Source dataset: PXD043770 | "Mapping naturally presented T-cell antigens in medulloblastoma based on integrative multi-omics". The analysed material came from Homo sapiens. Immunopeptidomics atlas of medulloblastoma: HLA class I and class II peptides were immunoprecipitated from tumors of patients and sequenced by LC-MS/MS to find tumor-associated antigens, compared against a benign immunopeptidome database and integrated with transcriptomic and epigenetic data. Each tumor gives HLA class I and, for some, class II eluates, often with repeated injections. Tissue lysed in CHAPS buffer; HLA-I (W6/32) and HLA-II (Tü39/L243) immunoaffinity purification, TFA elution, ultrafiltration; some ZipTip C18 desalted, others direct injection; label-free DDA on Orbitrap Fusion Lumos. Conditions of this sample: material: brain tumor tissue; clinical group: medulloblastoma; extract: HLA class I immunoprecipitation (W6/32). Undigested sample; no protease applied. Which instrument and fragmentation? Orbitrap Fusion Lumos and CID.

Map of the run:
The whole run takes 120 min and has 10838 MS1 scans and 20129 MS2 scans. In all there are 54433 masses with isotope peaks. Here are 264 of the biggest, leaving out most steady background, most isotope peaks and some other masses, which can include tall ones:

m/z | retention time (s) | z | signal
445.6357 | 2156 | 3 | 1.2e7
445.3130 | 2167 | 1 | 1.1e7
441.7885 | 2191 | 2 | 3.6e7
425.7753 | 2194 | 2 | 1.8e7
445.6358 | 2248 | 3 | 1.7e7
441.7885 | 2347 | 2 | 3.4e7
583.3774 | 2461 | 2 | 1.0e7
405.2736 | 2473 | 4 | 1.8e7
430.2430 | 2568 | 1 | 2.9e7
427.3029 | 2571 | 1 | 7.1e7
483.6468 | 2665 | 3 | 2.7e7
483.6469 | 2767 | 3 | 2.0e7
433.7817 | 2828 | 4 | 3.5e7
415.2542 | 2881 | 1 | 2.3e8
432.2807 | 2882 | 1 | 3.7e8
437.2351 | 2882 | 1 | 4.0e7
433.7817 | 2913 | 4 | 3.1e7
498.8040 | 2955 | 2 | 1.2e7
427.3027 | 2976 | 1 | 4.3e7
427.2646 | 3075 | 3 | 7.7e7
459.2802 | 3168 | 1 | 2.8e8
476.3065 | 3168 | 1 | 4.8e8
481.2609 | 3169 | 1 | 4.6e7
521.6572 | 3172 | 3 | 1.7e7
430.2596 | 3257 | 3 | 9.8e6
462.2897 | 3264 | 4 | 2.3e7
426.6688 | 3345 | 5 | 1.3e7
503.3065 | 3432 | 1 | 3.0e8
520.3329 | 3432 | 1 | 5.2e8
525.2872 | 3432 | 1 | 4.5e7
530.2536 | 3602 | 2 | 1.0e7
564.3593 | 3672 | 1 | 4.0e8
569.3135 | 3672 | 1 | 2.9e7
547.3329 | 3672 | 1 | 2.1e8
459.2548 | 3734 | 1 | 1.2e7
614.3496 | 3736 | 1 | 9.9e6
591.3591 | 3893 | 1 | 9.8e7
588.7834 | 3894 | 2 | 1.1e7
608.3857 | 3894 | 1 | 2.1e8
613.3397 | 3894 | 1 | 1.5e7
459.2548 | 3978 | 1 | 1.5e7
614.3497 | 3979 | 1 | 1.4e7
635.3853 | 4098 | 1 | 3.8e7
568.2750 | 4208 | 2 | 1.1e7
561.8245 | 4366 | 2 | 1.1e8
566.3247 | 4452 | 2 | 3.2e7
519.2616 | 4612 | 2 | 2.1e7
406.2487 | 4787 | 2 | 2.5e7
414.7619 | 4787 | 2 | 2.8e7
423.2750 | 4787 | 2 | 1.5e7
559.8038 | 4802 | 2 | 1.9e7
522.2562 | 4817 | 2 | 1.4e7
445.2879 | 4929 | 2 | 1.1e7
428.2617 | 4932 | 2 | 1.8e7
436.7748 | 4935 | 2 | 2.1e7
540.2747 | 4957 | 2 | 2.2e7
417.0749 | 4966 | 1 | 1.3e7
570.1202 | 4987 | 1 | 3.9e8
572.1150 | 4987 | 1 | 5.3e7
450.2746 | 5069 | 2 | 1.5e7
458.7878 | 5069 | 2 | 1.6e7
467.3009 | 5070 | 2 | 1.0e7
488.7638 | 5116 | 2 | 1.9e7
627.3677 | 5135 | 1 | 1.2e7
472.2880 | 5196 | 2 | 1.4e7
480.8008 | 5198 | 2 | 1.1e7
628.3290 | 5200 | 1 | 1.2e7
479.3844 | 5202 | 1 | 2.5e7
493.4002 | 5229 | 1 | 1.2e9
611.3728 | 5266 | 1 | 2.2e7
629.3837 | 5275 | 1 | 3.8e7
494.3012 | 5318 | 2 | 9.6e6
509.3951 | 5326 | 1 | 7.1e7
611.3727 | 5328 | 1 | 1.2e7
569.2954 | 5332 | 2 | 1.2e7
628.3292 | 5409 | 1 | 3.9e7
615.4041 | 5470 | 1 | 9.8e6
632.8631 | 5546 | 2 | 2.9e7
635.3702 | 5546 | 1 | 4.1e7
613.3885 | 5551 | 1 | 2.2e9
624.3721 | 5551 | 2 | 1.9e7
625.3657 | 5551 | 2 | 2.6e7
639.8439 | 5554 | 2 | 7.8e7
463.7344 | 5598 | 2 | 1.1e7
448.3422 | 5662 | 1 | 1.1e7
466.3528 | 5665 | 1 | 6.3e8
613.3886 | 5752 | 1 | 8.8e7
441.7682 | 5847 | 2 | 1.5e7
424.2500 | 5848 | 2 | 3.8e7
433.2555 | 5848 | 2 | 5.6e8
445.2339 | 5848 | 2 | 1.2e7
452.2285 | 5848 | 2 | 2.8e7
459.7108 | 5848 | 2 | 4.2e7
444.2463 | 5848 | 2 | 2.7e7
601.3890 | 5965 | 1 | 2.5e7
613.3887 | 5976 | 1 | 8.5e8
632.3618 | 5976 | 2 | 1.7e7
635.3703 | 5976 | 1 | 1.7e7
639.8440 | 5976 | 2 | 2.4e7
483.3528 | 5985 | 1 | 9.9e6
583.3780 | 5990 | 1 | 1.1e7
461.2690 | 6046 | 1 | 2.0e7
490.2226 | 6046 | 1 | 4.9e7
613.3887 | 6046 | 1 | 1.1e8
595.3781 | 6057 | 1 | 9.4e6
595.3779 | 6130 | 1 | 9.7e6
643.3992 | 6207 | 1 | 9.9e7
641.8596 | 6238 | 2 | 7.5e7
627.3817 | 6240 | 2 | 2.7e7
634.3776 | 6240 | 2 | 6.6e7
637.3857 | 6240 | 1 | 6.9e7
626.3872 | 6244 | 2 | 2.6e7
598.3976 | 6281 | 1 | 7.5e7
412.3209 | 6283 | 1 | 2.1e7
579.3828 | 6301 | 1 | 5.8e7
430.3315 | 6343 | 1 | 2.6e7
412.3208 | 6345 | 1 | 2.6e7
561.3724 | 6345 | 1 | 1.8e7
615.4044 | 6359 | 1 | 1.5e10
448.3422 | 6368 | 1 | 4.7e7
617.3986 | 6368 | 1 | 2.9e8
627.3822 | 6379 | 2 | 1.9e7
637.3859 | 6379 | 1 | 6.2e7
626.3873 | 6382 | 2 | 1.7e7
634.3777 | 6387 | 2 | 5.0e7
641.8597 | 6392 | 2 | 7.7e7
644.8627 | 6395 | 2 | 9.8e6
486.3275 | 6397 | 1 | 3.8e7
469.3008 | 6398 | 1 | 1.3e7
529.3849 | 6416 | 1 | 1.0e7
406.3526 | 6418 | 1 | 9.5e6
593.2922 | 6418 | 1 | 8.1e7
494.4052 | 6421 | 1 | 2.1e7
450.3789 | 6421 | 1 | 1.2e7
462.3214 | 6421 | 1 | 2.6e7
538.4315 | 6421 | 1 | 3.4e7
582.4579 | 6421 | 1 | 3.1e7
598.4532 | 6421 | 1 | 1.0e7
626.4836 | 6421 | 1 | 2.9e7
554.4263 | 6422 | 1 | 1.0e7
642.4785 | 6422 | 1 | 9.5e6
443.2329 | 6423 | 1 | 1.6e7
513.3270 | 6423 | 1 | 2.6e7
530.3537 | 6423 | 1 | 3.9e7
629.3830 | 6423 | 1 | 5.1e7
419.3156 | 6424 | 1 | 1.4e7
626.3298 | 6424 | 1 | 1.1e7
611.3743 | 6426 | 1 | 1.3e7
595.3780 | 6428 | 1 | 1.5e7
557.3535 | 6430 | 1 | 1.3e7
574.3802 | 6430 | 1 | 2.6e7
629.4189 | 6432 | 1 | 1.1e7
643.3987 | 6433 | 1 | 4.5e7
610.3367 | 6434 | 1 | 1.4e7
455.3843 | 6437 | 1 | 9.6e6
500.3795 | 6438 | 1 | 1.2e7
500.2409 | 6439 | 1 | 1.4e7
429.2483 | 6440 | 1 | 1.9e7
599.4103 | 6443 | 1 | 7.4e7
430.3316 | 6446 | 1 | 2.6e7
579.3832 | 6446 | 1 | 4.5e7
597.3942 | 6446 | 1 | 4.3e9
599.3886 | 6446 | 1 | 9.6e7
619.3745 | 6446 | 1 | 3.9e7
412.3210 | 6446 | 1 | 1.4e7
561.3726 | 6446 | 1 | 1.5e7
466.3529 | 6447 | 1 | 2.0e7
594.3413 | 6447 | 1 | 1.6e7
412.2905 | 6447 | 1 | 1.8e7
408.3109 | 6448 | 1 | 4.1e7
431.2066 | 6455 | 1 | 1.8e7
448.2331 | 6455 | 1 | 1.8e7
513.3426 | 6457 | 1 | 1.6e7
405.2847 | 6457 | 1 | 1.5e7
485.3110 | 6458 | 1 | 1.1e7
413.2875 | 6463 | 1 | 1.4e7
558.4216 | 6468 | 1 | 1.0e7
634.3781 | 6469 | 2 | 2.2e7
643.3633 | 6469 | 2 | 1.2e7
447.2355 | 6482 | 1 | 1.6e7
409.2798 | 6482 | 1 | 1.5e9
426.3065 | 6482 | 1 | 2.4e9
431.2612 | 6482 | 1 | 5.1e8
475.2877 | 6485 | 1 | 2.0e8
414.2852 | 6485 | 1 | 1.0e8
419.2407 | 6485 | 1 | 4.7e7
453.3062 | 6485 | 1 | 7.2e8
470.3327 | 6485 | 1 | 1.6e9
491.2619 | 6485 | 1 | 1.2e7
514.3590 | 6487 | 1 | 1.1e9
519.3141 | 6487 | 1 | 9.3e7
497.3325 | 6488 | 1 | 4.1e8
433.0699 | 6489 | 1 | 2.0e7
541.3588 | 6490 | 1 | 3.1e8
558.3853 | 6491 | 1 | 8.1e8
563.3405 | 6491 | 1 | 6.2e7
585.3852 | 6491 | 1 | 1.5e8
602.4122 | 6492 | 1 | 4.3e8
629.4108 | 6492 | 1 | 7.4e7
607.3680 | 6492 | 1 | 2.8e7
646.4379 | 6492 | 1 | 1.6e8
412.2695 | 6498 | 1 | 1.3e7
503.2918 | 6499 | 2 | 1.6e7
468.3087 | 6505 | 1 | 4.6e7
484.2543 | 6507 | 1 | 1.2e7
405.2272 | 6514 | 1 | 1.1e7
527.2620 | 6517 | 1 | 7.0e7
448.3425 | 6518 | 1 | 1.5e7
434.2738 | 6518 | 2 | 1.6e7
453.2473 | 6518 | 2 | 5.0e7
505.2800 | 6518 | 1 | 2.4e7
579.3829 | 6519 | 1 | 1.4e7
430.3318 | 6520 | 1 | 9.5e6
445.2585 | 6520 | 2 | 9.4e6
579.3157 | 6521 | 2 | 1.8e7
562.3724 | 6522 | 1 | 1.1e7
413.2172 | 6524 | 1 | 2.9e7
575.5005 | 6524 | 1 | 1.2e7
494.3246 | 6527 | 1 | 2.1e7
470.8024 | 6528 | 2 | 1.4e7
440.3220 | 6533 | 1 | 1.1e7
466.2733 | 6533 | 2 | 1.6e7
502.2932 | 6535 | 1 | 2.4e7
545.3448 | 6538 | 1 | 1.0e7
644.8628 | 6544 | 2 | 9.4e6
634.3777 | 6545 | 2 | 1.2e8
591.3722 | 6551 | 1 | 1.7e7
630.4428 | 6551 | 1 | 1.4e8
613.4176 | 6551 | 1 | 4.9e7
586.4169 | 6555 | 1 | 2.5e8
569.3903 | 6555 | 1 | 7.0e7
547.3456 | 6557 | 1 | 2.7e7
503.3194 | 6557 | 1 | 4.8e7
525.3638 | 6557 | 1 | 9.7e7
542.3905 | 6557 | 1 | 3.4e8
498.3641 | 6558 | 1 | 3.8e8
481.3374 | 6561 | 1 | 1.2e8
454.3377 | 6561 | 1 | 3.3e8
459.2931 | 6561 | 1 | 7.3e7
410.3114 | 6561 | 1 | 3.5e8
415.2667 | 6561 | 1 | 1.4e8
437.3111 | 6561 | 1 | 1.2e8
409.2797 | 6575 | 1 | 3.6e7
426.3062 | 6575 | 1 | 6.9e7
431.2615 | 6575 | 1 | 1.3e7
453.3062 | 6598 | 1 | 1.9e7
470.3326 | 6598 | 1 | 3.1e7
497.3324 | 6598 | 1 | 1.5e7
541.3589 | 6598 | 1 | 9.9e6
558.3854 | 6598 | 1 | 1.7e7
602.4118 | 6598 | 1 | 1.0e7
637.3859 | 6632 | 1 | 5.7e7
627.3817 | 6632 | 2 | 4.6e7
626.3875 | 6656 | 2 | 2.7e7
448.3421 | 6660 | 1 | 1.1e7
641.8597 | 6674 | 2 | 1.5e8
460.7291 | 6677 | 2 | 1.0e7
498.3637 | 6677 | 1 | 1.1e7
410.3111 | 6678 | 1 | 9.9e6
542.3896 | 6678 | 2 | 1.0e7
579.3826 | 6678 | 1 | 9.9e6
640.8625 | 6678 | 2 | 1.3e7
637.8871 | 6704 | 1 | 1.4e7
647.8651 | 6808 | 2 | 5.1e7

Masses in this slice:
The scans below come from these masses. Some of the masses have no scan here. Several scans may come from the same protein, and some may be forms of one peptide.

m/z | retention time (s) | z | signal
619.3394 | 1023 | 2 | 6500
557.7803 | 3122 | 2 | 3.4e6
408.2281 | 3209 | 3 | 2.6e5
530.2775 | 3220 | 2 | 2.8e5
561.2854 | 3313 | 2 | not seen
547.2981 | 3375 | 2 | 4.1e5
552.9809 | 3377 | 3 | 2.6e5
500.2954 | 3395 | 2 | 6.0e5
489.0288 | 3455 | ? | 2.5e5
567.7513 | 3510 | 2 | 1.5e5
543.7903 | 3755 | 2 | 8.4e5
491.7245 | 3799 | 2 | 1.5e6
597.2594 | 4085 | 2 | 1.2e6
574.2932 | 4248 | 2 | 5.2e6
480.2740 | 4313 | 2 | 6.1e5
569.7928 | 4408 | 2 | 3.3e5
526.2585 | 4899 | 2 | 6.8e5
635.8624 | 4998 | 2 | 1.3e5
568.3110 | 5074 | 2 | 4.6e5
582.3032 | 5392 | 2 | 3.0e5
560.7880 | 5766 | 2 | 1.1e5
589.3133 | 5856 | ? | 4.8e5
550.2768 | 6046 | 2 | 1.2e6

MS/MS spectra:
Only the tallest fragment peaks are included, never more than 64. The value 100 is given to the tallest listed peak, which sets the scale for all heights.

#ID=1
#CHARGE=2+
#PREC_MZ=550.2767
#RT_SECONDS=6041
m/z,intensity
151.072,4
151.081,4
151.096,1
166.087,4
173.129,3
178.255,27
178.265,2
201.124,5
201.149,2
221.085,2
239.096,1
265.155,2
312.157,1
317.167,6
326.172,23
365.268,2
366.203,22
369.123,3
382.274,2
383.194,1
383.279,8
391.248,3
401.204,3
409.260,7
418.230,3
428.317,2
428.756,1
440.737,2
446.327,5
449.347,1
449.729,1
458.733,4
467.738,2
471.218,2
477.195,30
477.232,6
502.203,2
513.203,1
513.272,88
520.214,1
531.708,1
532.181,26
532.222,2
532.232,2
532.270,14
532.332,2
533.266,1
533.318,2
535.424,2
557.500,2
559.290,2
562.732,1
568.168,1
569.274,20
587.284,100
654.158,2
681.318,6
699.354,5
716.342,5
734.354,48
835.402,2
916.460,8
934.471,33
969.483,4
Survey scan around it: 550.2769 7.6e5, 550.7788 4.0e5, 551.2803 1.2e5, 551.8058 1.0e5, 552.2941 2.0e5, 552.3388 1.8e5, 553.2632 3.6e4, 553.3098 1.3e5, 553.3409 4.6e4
Annotation: 166.087 is y1 +F; 265.155 is y2 +V; 366.203 is y3 +T; 513.272 is y4 +F; 699.354 is y5 +W; 401.204 is b4; 587.284 is b5 +W; 734.354 is b6 +F; 835.402 is b7 +T; 934.471 is b8 +V; 312.157 is b3-H2O; 383.194 is b4-H2O; 569.274 is b5-H2O; 716.342 is b6-H2O; 916.460 is b8-H2O; 559.290 is a5; 173.129 is internal SI-CO; 201.124 is internal SI
Putative IDs:
* ESIAWFTVF (confidence 99%)

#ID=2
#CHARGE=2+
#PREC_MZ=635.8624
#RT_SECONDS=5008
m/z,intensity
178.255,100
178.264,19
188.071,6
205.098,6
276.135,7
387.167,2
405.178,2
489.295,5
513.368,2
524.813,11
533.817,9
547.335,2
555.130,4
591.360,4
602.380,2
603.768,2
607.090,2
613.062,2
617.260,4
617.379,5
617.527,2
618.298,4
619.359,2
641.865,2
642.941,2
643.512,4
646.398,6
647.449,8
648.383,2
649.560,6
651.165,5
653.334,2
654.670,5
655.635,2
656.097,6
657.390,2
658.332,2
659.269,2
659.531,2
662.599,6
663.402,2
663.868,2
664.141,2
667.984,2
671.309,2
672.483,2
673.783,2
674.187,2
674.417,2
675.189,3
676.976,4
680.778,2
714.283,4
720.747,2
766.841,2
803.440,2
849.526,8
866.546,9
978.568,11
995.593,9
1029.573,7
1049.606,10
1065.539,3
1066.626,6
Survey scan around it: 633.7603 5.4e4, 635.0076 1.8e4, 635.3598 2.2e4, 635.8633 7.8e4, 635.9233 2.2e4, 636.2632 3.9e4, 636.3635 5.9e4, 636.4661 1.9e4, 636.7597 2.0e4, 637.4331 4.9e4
Annotation: 205.098 is y1 +W; 276.135 is y2 +A; 405.178 is y3 +E; 1029.573 is y8; 866.546 is b7; 995.593 is b8 +E; 1066.626 is b9 +A; 533.817 is b9^2; 387.167 is y3-H2O; 849.526 is b7-NH3; 978.568 is b8-NH3; 489.295 is b8-H2O^2; 1049.606 is b9-NH3; 524.813 is b9-H2O^2
Putative IDs:
* QLIERILEAW (confidence 90%)

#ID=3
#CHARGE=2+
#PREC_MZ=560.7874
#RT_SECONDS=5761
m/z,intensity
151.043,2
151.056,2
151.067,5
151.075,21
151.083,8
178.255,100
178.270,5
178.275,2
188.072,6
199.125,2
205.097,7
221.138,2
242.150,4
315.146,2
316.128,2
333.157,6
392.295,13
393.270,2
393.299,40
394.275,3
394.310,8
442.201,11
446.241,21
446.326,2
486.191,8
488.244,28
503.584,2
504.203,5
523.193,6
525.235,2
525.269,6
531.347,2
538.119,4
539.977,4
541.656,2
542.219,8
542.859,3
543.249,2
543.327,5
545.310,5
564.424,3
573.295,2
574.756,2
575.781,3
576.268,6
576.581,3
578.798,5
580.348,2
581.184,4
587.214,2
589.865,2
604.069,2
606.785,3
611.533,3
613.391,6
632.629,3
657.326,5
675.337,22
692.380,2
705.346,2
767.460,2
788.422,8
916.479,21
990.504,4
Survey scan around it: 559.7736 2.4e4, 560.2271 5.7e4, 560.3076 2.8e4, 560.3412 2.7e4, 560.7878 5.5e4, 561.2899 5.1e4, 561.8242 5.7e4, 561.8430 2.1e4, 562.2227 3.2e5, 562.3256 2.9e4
Annotation: 205.097 is y1 +W; 333.157 is y2 +Q; 446.241 is y3 +L; 545.310 is y4 +V; 692.380 is y5 +F; 576.268 is b5; 675.337 is b6 +V; 788.422 is b7 +L; 916.479 is b8 +Q; 315.146 is y2-H2O; 316.128 is y2-NH3; 657.326 is b6-H2O
Putative IDs:
* ELADFVLQW (confidence 98%)

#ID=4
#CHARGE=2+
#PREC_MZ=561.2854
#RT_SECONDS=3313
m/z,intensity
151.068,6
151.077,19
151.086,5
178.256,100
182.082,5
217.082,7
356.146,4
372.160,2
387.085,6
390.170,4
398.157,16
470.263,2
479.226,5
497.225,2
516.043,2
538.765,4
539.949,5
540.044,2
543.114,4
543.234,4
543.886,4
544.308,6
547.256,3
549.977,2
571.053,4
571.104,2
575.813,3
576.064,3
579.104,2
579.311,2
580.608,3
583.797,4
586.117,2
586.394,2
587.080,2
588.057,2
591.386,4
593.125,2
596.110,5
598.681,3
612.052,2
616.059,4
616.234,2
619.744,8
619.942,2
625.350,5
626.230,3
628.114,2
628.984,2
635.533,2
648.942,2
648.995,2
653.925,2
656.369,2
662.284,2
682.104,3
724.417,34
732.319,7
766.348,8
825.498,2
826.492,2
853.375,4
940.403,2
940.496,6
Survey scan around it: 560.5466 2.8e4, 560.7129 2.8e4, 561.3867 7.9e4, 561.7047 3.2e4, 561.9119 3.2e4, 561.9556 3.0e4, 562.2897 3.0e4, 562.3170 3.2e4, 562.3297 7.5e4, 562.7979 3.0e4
Annotation: 182.082 is y1 +Y; 398.157 is y3 +SE; 497.225 is y4 +V; 625.350 is b5; 724.417 is b6 +V; 940.496 is b8 +SE
Putative IDs:
* QHVFLVSEY (confidence 80%)
Likely co-fragmented peptide: ELM[+15.9949]YGGVSSY (2+), giving 356.146 is y3; 390.170 is b3; 732.319 is y7; 766.348 is b7; 853.375 is b8

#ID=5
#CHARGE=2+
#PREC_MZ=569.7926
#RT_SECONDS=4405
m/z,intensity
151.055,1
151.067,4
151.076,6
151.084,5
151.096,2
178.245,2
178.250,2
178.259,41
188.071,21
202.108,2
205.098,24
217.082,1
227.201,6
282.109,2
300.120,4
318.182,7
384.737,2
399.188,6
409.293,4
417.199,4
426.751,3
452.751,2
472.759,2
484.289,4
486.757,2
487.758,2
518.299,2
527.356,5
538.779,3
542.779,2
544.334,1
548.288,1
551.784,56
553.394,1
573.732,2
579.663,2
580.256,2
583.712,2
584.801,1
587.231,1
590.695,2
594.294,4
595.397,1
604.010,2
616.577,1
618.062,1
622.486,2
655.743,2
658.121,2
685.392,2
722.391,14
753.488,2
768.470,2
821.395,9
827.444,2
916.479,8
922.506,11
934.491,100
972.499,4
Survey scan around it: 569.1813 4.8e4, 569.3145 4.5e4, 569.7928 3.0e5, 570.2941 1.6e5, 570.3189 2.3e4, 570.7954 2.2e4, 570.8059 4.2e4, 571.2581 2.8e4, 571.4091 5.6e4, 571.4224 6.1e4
Annotation: 205.098 is y1 +W; 318.182 is y2 +I; 594.294 is y4 +FE; 722.391 is y5 +K; 922.506 is y7 +TV; 217.082 is b2 +DT; 417.199 is b4 +TV; 934.491 is b8; 452.751 is y7-H2O^2; 300.120 is b3-H2O; 399.188 is b4-H2O; 916.479 is b8-H2O; 518.299 is internal KFEI
Putative IDs:
* DTTVKFEIW (confidence 99%)

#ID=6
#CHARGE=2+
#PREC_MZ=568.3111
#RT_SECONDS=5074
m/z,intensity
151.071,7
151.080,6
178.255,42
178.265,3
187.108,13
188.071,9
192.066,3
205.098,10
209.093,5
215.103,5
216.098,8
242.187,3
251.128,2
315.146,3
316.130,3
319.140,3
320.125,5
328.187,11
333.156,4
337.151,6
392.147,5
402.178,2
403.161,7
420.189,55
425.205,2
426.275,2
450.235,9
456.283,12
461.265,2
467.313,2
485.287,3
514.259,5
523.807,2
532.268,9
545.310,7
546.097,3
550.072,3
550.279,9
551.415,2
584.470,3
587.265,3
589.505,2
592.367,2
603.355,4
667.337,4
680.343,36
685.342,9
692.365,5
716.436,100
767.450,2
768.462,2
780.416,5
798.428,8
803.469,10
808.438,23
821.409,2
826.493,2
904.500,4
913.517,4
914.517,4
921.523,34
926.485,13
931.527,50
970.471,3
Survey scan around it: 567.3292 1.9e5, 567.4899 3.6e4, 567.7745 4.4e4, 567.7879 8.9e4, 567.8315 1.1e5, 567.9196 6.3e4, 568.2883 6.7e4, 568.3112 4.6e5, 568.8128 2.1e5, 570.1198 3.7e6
Annotation: 205.098 is y1 +W; 333.156 is y2 +Q; 420.189 is y3 +S; 680.343 is y5 +FI; 808.438 is y6 +K; 921.523 is y7 +L; 461.265 is y7^2; 215.103 is b2 +DV; 328.187 is b3 +L; 456.283 is b4 +K; 603.355 is b5 +F; 716.436 is b6 +I; 803.469 is b7 +S; 931.527 is b8 +Q; 315.146 is y2-H2O; 316.130 is y2-NH3; 402.178 is y3-H2O; 403.161 is y3-NH3; 904.500 is y7-NH3; 913.517 is b8-H2O; 187.108 is a2; 216.098 is internal SQ; 242.187 is internal LK
Putative IDs:
* DVLKFISQW (confidence 99%)

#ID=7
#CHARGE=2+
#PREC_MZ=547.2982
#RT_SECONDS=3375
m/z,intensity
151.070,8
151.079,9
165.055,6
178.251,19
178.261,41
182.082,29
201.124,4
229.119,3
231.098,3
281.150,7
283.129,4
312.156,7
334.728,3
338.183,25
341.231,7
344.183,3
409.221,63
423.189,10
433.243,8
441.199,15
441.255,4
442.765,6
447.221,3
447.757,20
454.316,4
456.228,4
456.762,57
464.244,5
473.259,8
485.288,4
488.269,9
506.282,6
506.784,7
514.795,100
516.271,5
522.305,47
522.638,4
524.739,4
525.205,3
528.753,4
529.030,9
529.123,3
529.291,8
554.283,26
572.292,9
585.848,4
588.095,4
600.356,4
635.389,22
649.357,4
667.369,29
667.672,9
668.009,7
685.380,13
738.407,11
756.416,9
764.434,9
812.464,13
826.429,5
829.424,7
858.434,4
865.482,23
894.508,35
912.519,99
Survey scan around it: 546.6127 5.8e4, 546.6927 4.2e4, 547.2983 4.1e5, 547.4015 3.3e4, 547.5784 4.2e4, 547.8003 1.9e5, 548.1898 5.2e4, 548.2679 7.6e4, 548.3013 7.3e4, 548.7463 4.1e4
Annotation: 182.082 is y1 +Y; 338.183 is y2 +R; 409.221 is y3 +A; 522.305 is y4 +L; 635.389 is y5 +L; 764.434 is y6 +E; 865.482 is y7 +T; 433.243 is y7^2; 229.119 is b2 +EV; 572.292 is b5 +TEL; 685.380 is b6 +L; 756.416 is b7 +A; 912.519 is b8 +R; 456.762 is b8^2; 312.156 is b3-H2O; 441.199 is b4-H2O; 554.283 is b5-H2O; 667.369 is b6-H2O; 738.407 is b7-H2O; 894.508 is b8-H2O; 447.757 is b8-H2O^2; 201.124 is a2; 231.098 is internal TE; 341.231 is internal LAR; 344.183 is internal TEL; 454.316 is internal LLAR
Putative IDs:
* EVTELLARY (confidence 99%)

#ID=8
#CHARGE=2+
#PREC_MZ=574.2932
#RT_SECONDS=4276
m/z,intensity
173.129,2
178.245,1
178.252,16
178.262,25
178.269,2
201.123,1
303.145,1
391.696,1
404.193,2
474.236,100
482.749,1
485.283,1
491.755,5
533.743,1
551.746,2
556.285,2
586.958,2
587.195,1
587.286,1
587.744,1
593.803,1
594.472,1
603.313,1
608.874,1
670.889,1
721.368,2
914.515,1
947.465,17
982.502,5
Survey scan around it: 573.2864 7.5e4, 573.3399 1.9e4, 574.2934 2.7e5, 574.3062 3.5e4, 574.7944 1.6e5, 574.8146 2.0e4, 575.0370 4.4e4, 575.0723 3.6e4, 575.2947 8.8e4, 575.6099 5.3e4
Annotation: 303.145 is y2 +HF; 404.193 is y3 +T; 721.368 is y6 +FGI; 947.465 is y8 +PE; 474.236 is y8^2; 201.123 is b2 +SL; 982.502 is b9; 491.755 is b9^2; 482.749 is b9-H2O^2; 173.129 is a2
Putative IDs:
* SLPEFGITHF (confidence 99%)

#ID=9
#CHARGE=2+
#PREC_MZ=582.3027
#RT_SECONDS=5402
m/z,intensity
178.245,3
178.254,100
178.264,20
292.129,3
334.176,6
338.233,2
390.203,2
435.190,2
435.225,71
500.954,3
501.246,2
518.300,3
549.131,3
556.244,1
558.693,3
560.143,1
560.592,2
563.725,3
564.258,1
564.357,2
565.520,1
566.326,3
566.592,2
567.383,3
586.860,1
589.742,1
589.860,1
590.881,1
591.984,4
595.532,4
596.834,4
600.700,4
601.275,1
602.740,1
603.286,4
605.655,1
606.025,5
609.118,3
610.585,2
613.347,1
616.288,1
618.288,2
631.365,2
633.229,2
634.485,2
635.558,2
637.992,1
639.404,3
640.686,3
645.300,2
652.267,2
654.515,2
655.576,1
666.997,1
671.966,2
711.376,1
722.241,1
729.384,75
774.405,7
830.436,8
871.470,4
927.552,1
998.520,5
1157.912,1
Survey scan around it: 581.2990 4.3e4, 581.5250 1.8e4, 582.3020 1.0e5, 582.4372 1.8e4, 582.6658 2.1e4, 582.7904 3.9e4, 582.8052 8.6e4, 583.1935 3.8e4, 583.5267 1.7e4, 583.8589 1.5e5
Annotation: 334.176 is y3 +PAF; 435.225 is y4 +T; 774.405 is y7 +PLE; 390.203 is b3 +EIF; 729.384 is b6 +PLE; 830.436 is b7 +T; 998.520 is b9 +PA; 711.376 is b6-H2O
Putative IDs:
* EIFPLETPAF (confidence 99%)

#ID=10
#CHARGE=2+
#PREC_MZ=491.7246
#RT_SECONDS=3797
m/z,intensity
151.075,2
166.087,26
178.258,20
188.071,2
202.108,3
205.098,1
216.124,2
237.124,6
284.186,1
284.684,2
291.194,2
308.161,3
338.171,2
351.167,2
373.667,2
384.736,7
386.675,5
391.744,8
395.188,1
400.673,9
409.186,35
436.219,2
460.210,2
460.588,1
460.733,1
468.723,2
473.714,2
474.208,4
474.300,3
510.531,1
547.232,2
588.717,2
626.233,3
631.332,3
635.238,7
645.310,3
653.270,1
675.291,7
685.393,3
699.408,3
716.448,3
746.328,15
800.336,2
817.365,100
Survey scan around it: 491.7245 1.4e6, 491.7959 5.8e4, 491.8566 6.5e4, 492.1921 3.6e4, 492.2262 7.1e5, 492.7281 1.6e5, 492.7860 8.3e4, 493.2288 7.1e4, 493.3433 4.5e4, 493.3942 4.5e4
Annotation: 166.087 is y1 +F; 237.124 is y2 +A; 308.161 is y3 +A; 436.219 is y4 +Q; 547.232 is b4; 675.291 is b5 +Q; 746.328 is b6 +A; 373.667 is b6^2; 817.365 is b7 +A; 409.186 is b7^2; 800.336 is b7-NH3; 400.673 is b7-NH3^2
Putative IDs:
* DHFFQAAF (confidence 99%)

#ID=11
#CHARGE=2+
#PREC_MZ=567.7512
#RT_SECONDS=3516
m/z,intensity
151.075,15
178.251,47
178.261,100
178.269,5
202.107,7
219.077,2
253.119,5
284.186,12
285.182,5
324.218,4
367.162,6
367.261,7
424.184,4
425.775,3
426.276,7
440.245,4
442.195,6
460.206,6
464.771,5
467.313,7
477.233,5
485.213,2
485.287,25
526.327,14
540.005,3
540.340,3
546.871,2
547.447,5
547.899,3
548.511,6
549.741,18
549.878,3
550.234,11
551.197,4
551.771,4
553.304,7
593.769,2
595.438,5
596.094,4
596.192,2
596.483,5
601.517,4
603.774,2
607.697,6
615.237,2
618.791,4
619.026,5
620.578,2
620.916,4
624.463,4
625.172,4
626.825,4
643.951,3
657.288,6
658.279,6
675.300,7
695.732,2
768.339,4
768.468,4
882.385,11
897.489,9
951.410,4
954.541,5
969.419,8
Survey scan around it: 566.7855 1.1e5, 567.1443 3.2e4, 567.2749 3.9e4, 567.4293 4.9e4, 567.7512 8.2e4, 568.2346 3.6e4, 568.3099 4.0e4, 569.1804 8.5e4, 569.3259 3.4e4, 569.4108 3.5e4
Annotation: 253.119 is y2 +SF; 367.162 is y3 +N; 219.077 is b2 +M[+15.9949]A; 768.339 is b7; 882.385 is b8 +N; 969.419 is b9 +S; 951.410 is b9-H2O
Putative IDs:
* M[+15.9949]ASVCFINSF (confidence 45%)

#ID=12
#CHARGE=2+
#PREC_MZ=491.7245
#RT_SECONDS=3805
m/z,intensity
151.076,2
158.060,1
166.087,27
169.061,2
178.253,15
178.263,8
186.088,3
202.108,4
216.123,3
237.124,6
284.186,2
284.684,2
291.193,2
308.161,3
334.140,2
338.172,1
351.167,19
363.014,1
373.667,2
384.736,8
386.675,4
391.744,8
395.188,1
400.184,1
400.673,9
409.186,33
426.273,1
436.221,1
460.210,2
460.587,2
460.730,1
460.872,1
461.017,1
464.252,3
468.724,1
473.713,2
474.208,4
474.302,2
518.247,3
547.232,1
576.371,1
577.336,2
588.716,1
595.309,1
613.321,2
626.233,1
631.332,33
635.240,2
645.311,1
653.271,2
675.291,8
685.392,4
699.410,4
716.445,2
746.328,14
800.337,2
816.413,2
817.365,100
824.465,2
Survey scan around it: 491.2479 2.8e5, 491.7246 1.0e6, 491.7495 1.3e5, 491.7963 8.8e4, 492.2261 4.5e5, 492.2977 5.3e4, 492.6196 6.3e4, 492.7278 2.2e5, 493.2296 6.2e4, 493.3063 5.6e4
Same precursor as scan 10 and at about the same time. Shared peaks include scan 10's b6, b6^2, b7, b7^2, y1, y2, y3 and y4.
Annotation: 166.087 is y1 +F; 237.124 is y2 +A; 308.161 is y3 +A; 436.221 is y4 +Q; 547.232 is b4; 675.291 is b5 +Q; 746.328 is b6 +A; 373.667 is b6^2; 817.365 is b7 +A; 409.186 is b7^2; 800.337 is b7-NH3; 400.184 is b7-H2O^2; 400.673 is b7-NH3^2
Putative IDs:
* DHFFQAAF (confidence 99%)

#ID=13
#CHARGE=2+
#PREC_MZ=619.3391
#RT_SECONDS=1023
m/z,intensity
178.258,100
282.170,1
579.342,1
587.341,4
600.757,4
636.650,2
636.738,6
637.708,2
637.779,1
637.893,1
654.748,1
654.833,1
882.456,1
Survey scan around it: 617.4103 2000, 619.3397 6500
Annotation: nothing assigned
Putative IDs: no confident match

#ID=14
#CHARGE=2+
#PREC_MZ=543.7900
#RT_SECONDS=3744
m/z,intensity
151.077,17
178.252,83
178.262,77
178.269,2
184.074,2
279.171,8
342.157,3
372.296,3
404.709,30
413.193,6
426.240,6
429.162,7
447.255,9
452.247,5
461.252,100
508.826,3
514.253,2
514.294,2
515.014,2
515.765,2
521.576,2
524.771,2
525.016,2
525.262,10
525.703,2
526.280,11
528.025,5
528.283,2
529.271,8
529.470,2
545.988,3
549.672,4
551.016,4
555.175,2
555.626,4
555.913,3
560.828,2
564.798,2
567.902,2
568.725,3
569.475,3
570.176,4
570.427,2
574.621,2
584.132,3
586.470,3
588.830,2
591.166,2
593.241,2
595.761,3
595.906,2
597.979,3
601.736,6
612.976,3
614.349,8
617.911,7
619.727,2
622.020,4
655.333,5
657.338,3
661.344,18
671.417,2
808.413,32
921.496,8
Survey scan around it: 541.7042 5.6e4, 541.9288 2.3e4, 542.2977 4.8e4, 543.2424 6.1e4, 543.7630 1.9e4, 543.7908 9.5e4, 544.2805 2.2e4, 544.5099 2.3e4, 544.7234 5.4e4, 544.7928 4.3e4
Annotation: 279.171 is y2 +LF; 426.240 is y3 +F; 661.344 is b6; 808.413 is b7 +F; 921.496 is b8 +L
Putative IDs:
* M[+15.9949]FGLPVFLF (confidence 35%)
* HHSSVIFIF (confidence 15%)

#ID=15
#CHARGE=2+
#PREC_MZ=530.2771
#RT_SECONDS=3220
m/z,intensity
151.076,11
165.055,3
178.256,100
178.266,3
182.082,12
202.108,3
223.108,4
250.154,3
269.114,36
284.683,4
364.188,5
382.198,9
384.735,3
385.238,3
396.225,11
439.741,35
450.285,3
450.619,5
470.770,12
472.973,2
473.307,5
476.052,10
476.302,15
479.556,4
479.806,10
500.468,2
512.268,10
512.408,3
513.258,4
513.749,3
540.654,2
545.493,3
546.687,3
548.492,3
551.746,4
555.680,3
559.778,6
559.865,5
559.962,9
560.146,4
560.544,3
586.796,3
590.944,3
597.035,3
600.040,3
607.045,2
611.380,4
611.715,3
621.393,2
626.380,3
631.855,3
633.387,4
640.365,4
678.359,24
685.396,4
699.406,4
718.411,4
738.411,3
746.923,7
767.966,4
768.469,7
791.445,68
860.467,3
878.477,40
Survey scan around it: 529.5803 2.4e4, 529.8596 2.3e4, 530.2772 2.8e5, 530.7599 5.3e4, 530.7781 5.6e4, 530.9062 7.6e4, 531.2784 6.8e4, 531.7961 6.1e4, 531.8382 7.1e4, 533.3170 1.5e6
Annotation: 182.082 is y1 +Y; 269.114 is y2 +S; 382.198 is y3 +L; 678.359 is b6; 791.445 is b7 +L; 396.225 is b7^2; 878.477 is b8 +S; 439.741 is b8^2; 364.188 is y3-H2O; 860.467 is b8-H2O
Putative IDs:
* HIAENILSY (confidence 90%)

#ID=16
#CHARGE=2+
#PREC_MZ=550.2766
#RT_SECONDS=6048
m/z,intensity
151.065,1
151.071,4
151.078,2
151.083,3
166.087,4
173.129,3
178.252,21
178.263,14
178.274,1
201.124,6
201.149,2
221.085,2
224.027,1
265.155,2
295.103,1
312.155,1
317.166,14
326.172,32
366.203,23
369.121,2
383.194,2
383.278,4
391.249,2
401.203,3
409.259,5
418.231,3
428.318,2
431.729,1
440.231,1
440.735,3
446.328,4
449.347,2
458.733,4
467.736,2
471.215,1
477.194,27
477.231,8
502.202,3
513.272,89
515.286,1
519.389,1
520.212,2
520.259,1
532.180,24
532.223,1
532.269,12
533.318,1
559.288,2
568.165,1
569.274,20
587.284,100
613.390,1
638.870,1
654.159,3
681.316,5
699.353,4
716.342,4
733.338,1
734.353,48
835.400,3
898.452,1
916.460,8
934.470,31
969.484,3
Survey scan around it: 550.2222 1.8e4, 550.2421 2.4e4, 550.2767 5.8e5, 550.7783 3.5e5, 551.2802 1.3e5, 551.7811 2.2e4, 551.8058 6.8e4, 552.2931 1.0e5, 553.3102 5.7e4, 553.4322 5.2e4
Same precursor as scan 1 and at about the same time. Recurring here: that scan's b6, b7, b8, y1, y2, y3, y4 and y5.
Annotation: 166.087 is y1 +F; 265.155 is y2 +V; 366.203 is y3 +T; 513.272 is y4 +F; 699.353 is y5 +W; 401.203 is b4; 587.284 is b5 +W; 734.353 is b6 +F; 835.400 is b7 +T; 934.470 is b8 +V; 312.155 is b3-H2O; 383.194 is b4-H2O; 569.274 is b5-H2O; 716.342 is b6-H2O; 916.460 is b8-H2O; 559.288 is a5; 173.129 is internal SI-CO; 201.124 is internal SI
Putative IDs:
* ESIAWFTVF (confidence 99%)

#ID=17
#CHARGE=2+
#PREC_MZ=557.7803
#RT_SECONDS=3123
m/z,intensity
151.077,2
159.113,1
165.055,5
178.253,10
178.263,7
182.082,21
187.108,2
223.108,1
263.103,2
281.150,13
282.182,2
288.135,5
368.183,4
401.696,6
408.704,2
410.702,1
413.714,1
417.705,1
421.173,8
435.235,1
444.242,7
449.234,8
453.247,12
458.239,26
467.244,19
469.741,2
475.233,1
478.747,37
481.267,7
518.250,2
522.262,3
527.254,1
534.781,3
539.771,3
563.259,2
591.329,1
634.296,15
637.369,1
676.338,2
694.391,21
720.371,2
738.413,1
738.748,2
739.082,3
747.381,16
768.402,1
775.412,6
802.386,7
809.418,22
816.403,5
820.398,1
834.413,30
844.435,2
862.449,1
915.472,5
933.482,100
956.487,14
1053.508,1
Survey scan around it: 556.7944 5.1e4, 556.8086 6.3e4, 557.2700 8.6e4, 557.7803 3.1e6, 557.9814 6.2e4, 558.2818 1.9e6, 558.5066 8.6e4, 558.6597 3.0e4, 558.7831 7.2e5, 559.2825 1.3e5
Annotation: 182.082 is y1 +Y; 281.150 is y2 +V; 368.183 is y3 +S; 481.267 is y4 +I; 637.369 is y5 +R; 694.391 is y6 +G; 809.418 is y7 +D; 956.487 is y8 +F; 478.747 is y8^2; 522.262 is y9^2 +S; 421.173 is b4; 634.296 is b6 +GR; 747.381 is b7 +I; 834.413 is b8 +S; 933.482 is b9 +V; 467.244 is b9^2; 469.741 is y8-H2O^2; 288.135 is b3-H2O; 816.403 is b8-H2O; 408.704 is b8-H2O^2; 915.472 is b9-H2O; 458.239 is b9-H2O^2; 159.113 is internal SV-CO; 187.108 is internal SV; 263.103 is internal FD
Putative IDs:
* ASFDGRISVY (confidence 99%)

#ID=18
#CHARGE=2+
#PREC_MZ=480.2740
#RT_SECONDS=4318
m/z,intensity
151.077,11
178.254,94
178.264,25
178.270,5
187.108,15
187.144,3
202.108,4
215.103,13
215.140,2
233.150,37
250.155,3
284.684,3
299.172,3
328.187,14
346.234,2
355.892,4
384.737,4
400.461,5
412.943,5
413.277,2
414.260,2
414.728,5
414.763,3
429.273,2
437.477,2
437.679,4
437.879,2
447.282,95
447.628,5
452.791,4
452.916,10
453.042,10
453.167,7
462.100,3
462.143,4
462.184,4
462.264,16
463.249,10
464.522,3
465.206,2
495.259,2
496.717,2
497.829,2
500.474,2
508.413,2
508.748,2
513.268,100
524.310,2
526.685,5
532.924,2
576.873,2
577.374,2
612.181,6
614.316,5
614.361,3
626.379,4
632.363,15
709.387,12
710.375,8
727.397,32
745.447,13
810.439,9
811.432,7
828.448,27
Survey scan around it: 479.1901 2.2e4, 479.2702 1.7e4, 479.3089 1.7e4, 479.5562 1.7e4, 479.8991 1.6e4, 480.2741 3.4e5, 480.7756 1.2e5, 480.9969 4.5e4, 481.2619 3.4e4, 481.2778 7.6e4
Annotation: 233.150 is y2 +TI; 346.234 is y3 +I; 447.282 is y4 +T; 632.363 is y6 +GQ; 745.447 is y7 +I; 215.103 is b2 +DV; 328.187 is b3 +I; 513.268 is b5 +GQ; 614.316 is b6 +T; 727.397 is b7 +I; 828.448 is b8 +T; 215.140 is y2-H2O; 429.273 is y4-H2O; 495.259 is b5-H2O; 709.387 is b7-H2O; 710.375 is b7-NH3; 810.439 is b8-H2O; 187.108 is a2; 299.172 is internal IGQ
Putative IDs:
* DVIGQTITI (confidence 99%)

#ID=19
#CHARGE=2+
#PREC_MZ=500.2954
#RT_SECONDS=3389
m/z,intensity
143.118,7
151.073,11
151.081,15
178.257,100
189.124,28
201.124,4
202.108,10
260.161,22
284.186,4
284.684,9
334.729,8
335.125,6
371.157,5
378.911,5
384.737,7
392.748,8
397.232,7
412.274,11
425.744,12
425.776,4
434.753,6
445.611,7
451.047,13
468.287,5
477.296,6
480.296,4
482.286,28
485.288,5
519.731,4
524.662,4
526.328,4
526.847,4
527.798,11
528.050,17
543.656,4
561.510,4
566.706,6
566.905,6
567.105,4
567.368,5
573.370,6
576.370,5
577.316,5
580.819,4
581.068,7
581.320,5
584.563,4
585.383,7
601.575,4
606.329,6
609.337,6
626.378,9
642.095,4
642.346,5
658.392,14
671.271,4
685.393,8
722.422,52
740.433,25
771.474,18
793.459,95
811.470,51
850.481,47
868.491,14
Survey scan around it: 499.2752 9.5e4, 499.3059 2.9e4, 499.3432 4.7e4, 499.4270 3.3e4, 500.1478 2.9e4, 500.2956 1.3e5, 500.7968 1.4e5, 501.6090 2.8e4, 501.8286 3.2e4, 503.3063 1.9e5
Annotation: 189.124 is y2 +GI; 260.161 is y3 +A; 658.392 is y6 +REL; 771.474 is y7 +I; 740.433 is b6; 811.470 is b7 +A; 868.491 is b8 +G; 434.753 is b8^2; 480.296 is b4-H2O; 609.337 is b5-H2O; 722.422 is b6-H2O; 793.459 is b7-H2O; 397.232 is b7-H2O^2; 850.481 is b8-H2O; 425.744 is b8-H2O^2; 201.124 is a2
Putative IDs:
* EVIRELAGI (confidence 99%)

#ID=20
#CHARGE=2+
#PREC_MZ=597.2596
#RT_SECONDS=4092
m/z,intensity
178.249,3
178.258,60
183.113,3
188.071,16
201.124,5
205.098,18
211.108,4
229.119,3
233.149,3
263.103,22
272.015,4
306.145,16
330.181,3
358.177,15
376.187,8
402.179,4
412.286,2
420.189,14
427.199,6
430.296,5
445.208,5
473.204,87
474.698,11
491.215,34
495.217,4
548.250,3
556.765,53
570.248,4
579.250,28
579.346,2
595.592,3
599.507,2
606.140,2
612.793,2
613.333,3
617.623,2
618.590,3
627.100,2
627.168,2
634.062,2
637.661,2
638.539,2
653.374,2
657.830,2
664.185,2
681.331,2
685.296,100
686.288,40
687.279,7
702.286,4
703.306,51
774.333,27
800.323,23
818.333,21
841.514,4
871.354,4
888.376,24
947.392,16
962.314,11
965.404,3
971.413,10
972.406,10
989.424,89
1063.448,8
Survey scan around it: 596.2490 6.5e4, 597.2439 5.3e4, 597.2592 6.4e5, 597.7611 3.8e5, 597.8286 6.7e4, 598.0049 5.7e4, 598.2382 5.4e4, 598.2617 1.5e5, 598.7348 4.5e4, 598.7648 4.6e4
Annotation: 205.098 is y1 +W; 306.145 is y2 +T; 420.189 is y3 +N; 818.333 is y7; 965.404 is y8 +F; 229.119 is b2 +EV; 376.187 is b3 +F; 491.215 is b4 +D; 774.333 is b7 +PDA; 888.376 is b8 +N; 989.424 is b9 +T; 402.179 is y3-H2O; 800.323 is y7-H2O; 947.392 is y8-H2O; 211.108 is b2-H2O; 358.177 is b3-H2O; 473.204 is b4-H2O; 871.354 is b8-NH3; 971.413 is b9-H2O; 972.406 is b9-NH3; 201.124 is a2; 263.103 is internal FD
Putative IDs:
* EVFDPDANTW (confidence 99%)

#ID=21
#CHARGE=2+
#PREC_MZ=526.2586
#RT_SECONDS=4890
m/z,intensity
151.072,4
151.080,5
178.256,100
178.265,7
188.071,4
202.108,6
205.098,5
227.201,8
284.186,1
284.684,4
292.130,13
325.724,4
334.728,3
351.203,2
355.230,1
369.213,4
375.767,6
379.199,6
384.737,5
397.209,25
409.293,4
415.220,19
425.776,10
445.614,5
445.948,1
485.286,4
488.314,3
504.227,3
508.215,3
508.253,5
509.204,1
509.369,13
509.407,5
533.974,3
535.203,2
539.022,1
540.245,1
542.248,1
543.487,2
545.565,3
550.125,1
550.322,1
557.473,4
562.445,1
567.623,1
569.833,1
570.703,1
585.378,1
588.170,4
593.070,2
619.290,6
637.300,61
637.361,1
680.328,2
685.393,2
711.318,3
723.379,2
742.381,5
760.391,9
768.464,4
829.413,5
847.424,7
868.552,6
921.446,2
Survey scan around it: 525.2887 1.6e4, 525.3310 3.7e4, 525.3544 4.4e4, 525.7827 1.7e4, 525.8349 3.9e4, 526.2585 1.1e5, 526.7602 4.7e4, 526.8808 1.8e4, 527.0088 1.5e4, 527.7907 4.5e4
Annotation: 205.098 is y1 +W; 292.130 is y2 +S; 540.245 is y4 +TF; 637.300 is y5 +P; 415.220 is b4; 760.391 is b7 +PTF; 847.424 is b8 +S; 619.290 is y5-H2O; 397.209 is b4-H2O; 742.381 is b7-H2O; 829.413 is b8-H2O
Putative IDs:
* EVSVPTFSW (confidence 99%)

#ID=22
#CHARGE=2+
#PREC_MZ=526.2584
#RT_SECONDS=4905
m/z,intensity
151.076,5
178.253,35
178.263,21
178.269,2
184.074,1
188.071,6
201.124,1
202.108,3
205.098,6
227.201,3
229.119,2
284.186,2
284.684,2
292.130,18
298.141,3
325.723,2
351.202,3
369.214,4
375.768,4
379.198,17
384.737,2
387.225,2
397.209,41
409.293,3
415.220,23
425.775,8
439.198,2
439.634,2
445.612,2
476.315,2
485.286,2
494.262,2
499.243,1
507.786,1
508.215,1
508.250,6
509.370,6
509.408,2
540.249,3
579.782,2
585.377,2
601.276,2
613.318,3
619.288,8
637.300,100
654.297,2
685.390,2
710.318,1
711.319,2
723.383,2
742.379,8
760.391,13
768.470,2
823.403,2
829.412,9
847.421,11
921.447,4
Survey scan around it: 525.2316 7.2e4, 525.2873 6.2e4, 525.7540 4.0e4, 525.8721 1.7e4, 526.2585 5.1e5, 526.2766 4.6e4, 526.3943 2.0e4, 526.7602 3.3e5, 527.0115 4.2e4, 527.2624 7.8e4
Same precursor as scan 21 and at about the same time. Recurring here: that scan's b4, b7, b8, y1, y2, y4 and y5.
Annotation: 205.098 is y1 +W; 292.130 is y2 +S; 439.198 is y3 +F; 540.249 is y4 +T; 637.300 is y5 +P; 823.403 is y7 +SV; 229.119 is b2 +EV; 415.220 is b4 +SV; 613.318 is b6 +PT; 760.391 is b7 +F; 847.421 is b8 +S; 619.288 is y5-H2O; 298.141 is b3-H2O; 397.209 is b4-H2O; 494.262 is b5-H2O; 742.379 is b7-H2O; 829.412 is b8-H2O; 201.124 is a2; 387.225 is a4
Putative IDs:
* EVSVPTFSW (confidence 99%)

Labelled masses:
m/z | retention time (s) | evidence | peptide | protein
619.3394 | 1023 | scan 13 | no label | -
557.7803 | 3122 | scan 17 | ASFDGRISVY | SEC31A
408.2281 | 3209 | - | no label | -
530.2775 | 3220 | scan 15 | HIAENILSY | FBXW11 (or a close relative)
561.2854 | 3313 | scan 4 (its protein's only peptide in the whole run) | QHVFLVSEY (uncertain) | RNASEH2B, if the peptide is right (rests on one peptide)
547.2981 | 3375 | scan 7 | EVTELLARY | POLR2E
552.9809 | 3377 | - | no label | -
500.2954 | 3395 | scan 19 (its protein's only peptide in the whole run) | EVIRELAGI | THUMPD1 (rests on one peptide)
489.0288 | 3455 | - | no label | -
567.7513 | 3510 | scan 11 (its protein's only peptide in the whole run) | M[+15.9949]ASVCFINSF (only a guess) | SLC29A2, if the peptide is right (rests on one peptide)
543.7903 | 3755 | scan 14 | M[+15.9949]FGLPVFLF (only a guess) | -
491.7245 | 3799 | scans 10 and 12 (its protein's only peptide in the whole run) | DHFFQAAF | PLEK (rests on one peptide)
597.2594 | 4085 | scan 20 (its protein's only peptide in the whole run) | EVFDPDANTW | KLHL20 (rests on one peptide)
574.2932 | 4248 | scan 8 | SLPEFGITHF | FERMT2
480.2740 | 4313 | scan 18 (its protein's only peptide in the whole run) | DVIGQTITI | FIP1L1 (rests on one peptide)
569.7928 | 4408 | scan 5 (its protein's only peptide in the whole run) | DTTVKFEIW | RAB5A (or a close relative) (rests on one peptide)
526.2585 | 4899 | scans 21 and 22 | EVSVPTFSW | FADS2
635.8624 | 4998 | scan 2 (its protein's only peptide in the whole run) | QLIERILEAW | PPP6R3 (rests on one peptide)
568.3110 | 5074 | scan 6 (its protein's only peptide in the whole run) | DVLKFISQW | IFT172 (rests on one peptide)
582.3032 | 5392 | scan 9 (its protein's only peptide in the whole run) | EIFPLETPAF | GMPS (rests on one peptide)
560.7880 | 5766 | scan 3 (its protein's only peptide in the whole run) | ELADFVLQW | TSC2 (rests on one peptide)
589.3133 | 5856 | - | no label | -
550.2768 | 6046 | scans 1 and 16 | ESIAWFTVF | FADS2

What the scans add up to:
- Scans 1, 16, 21 and 22: 2 peptides of Acyl-CoA 6-desaturase (FADS2, O95864). These scans cover residues 15-23 and 144-152 of its 444 residues.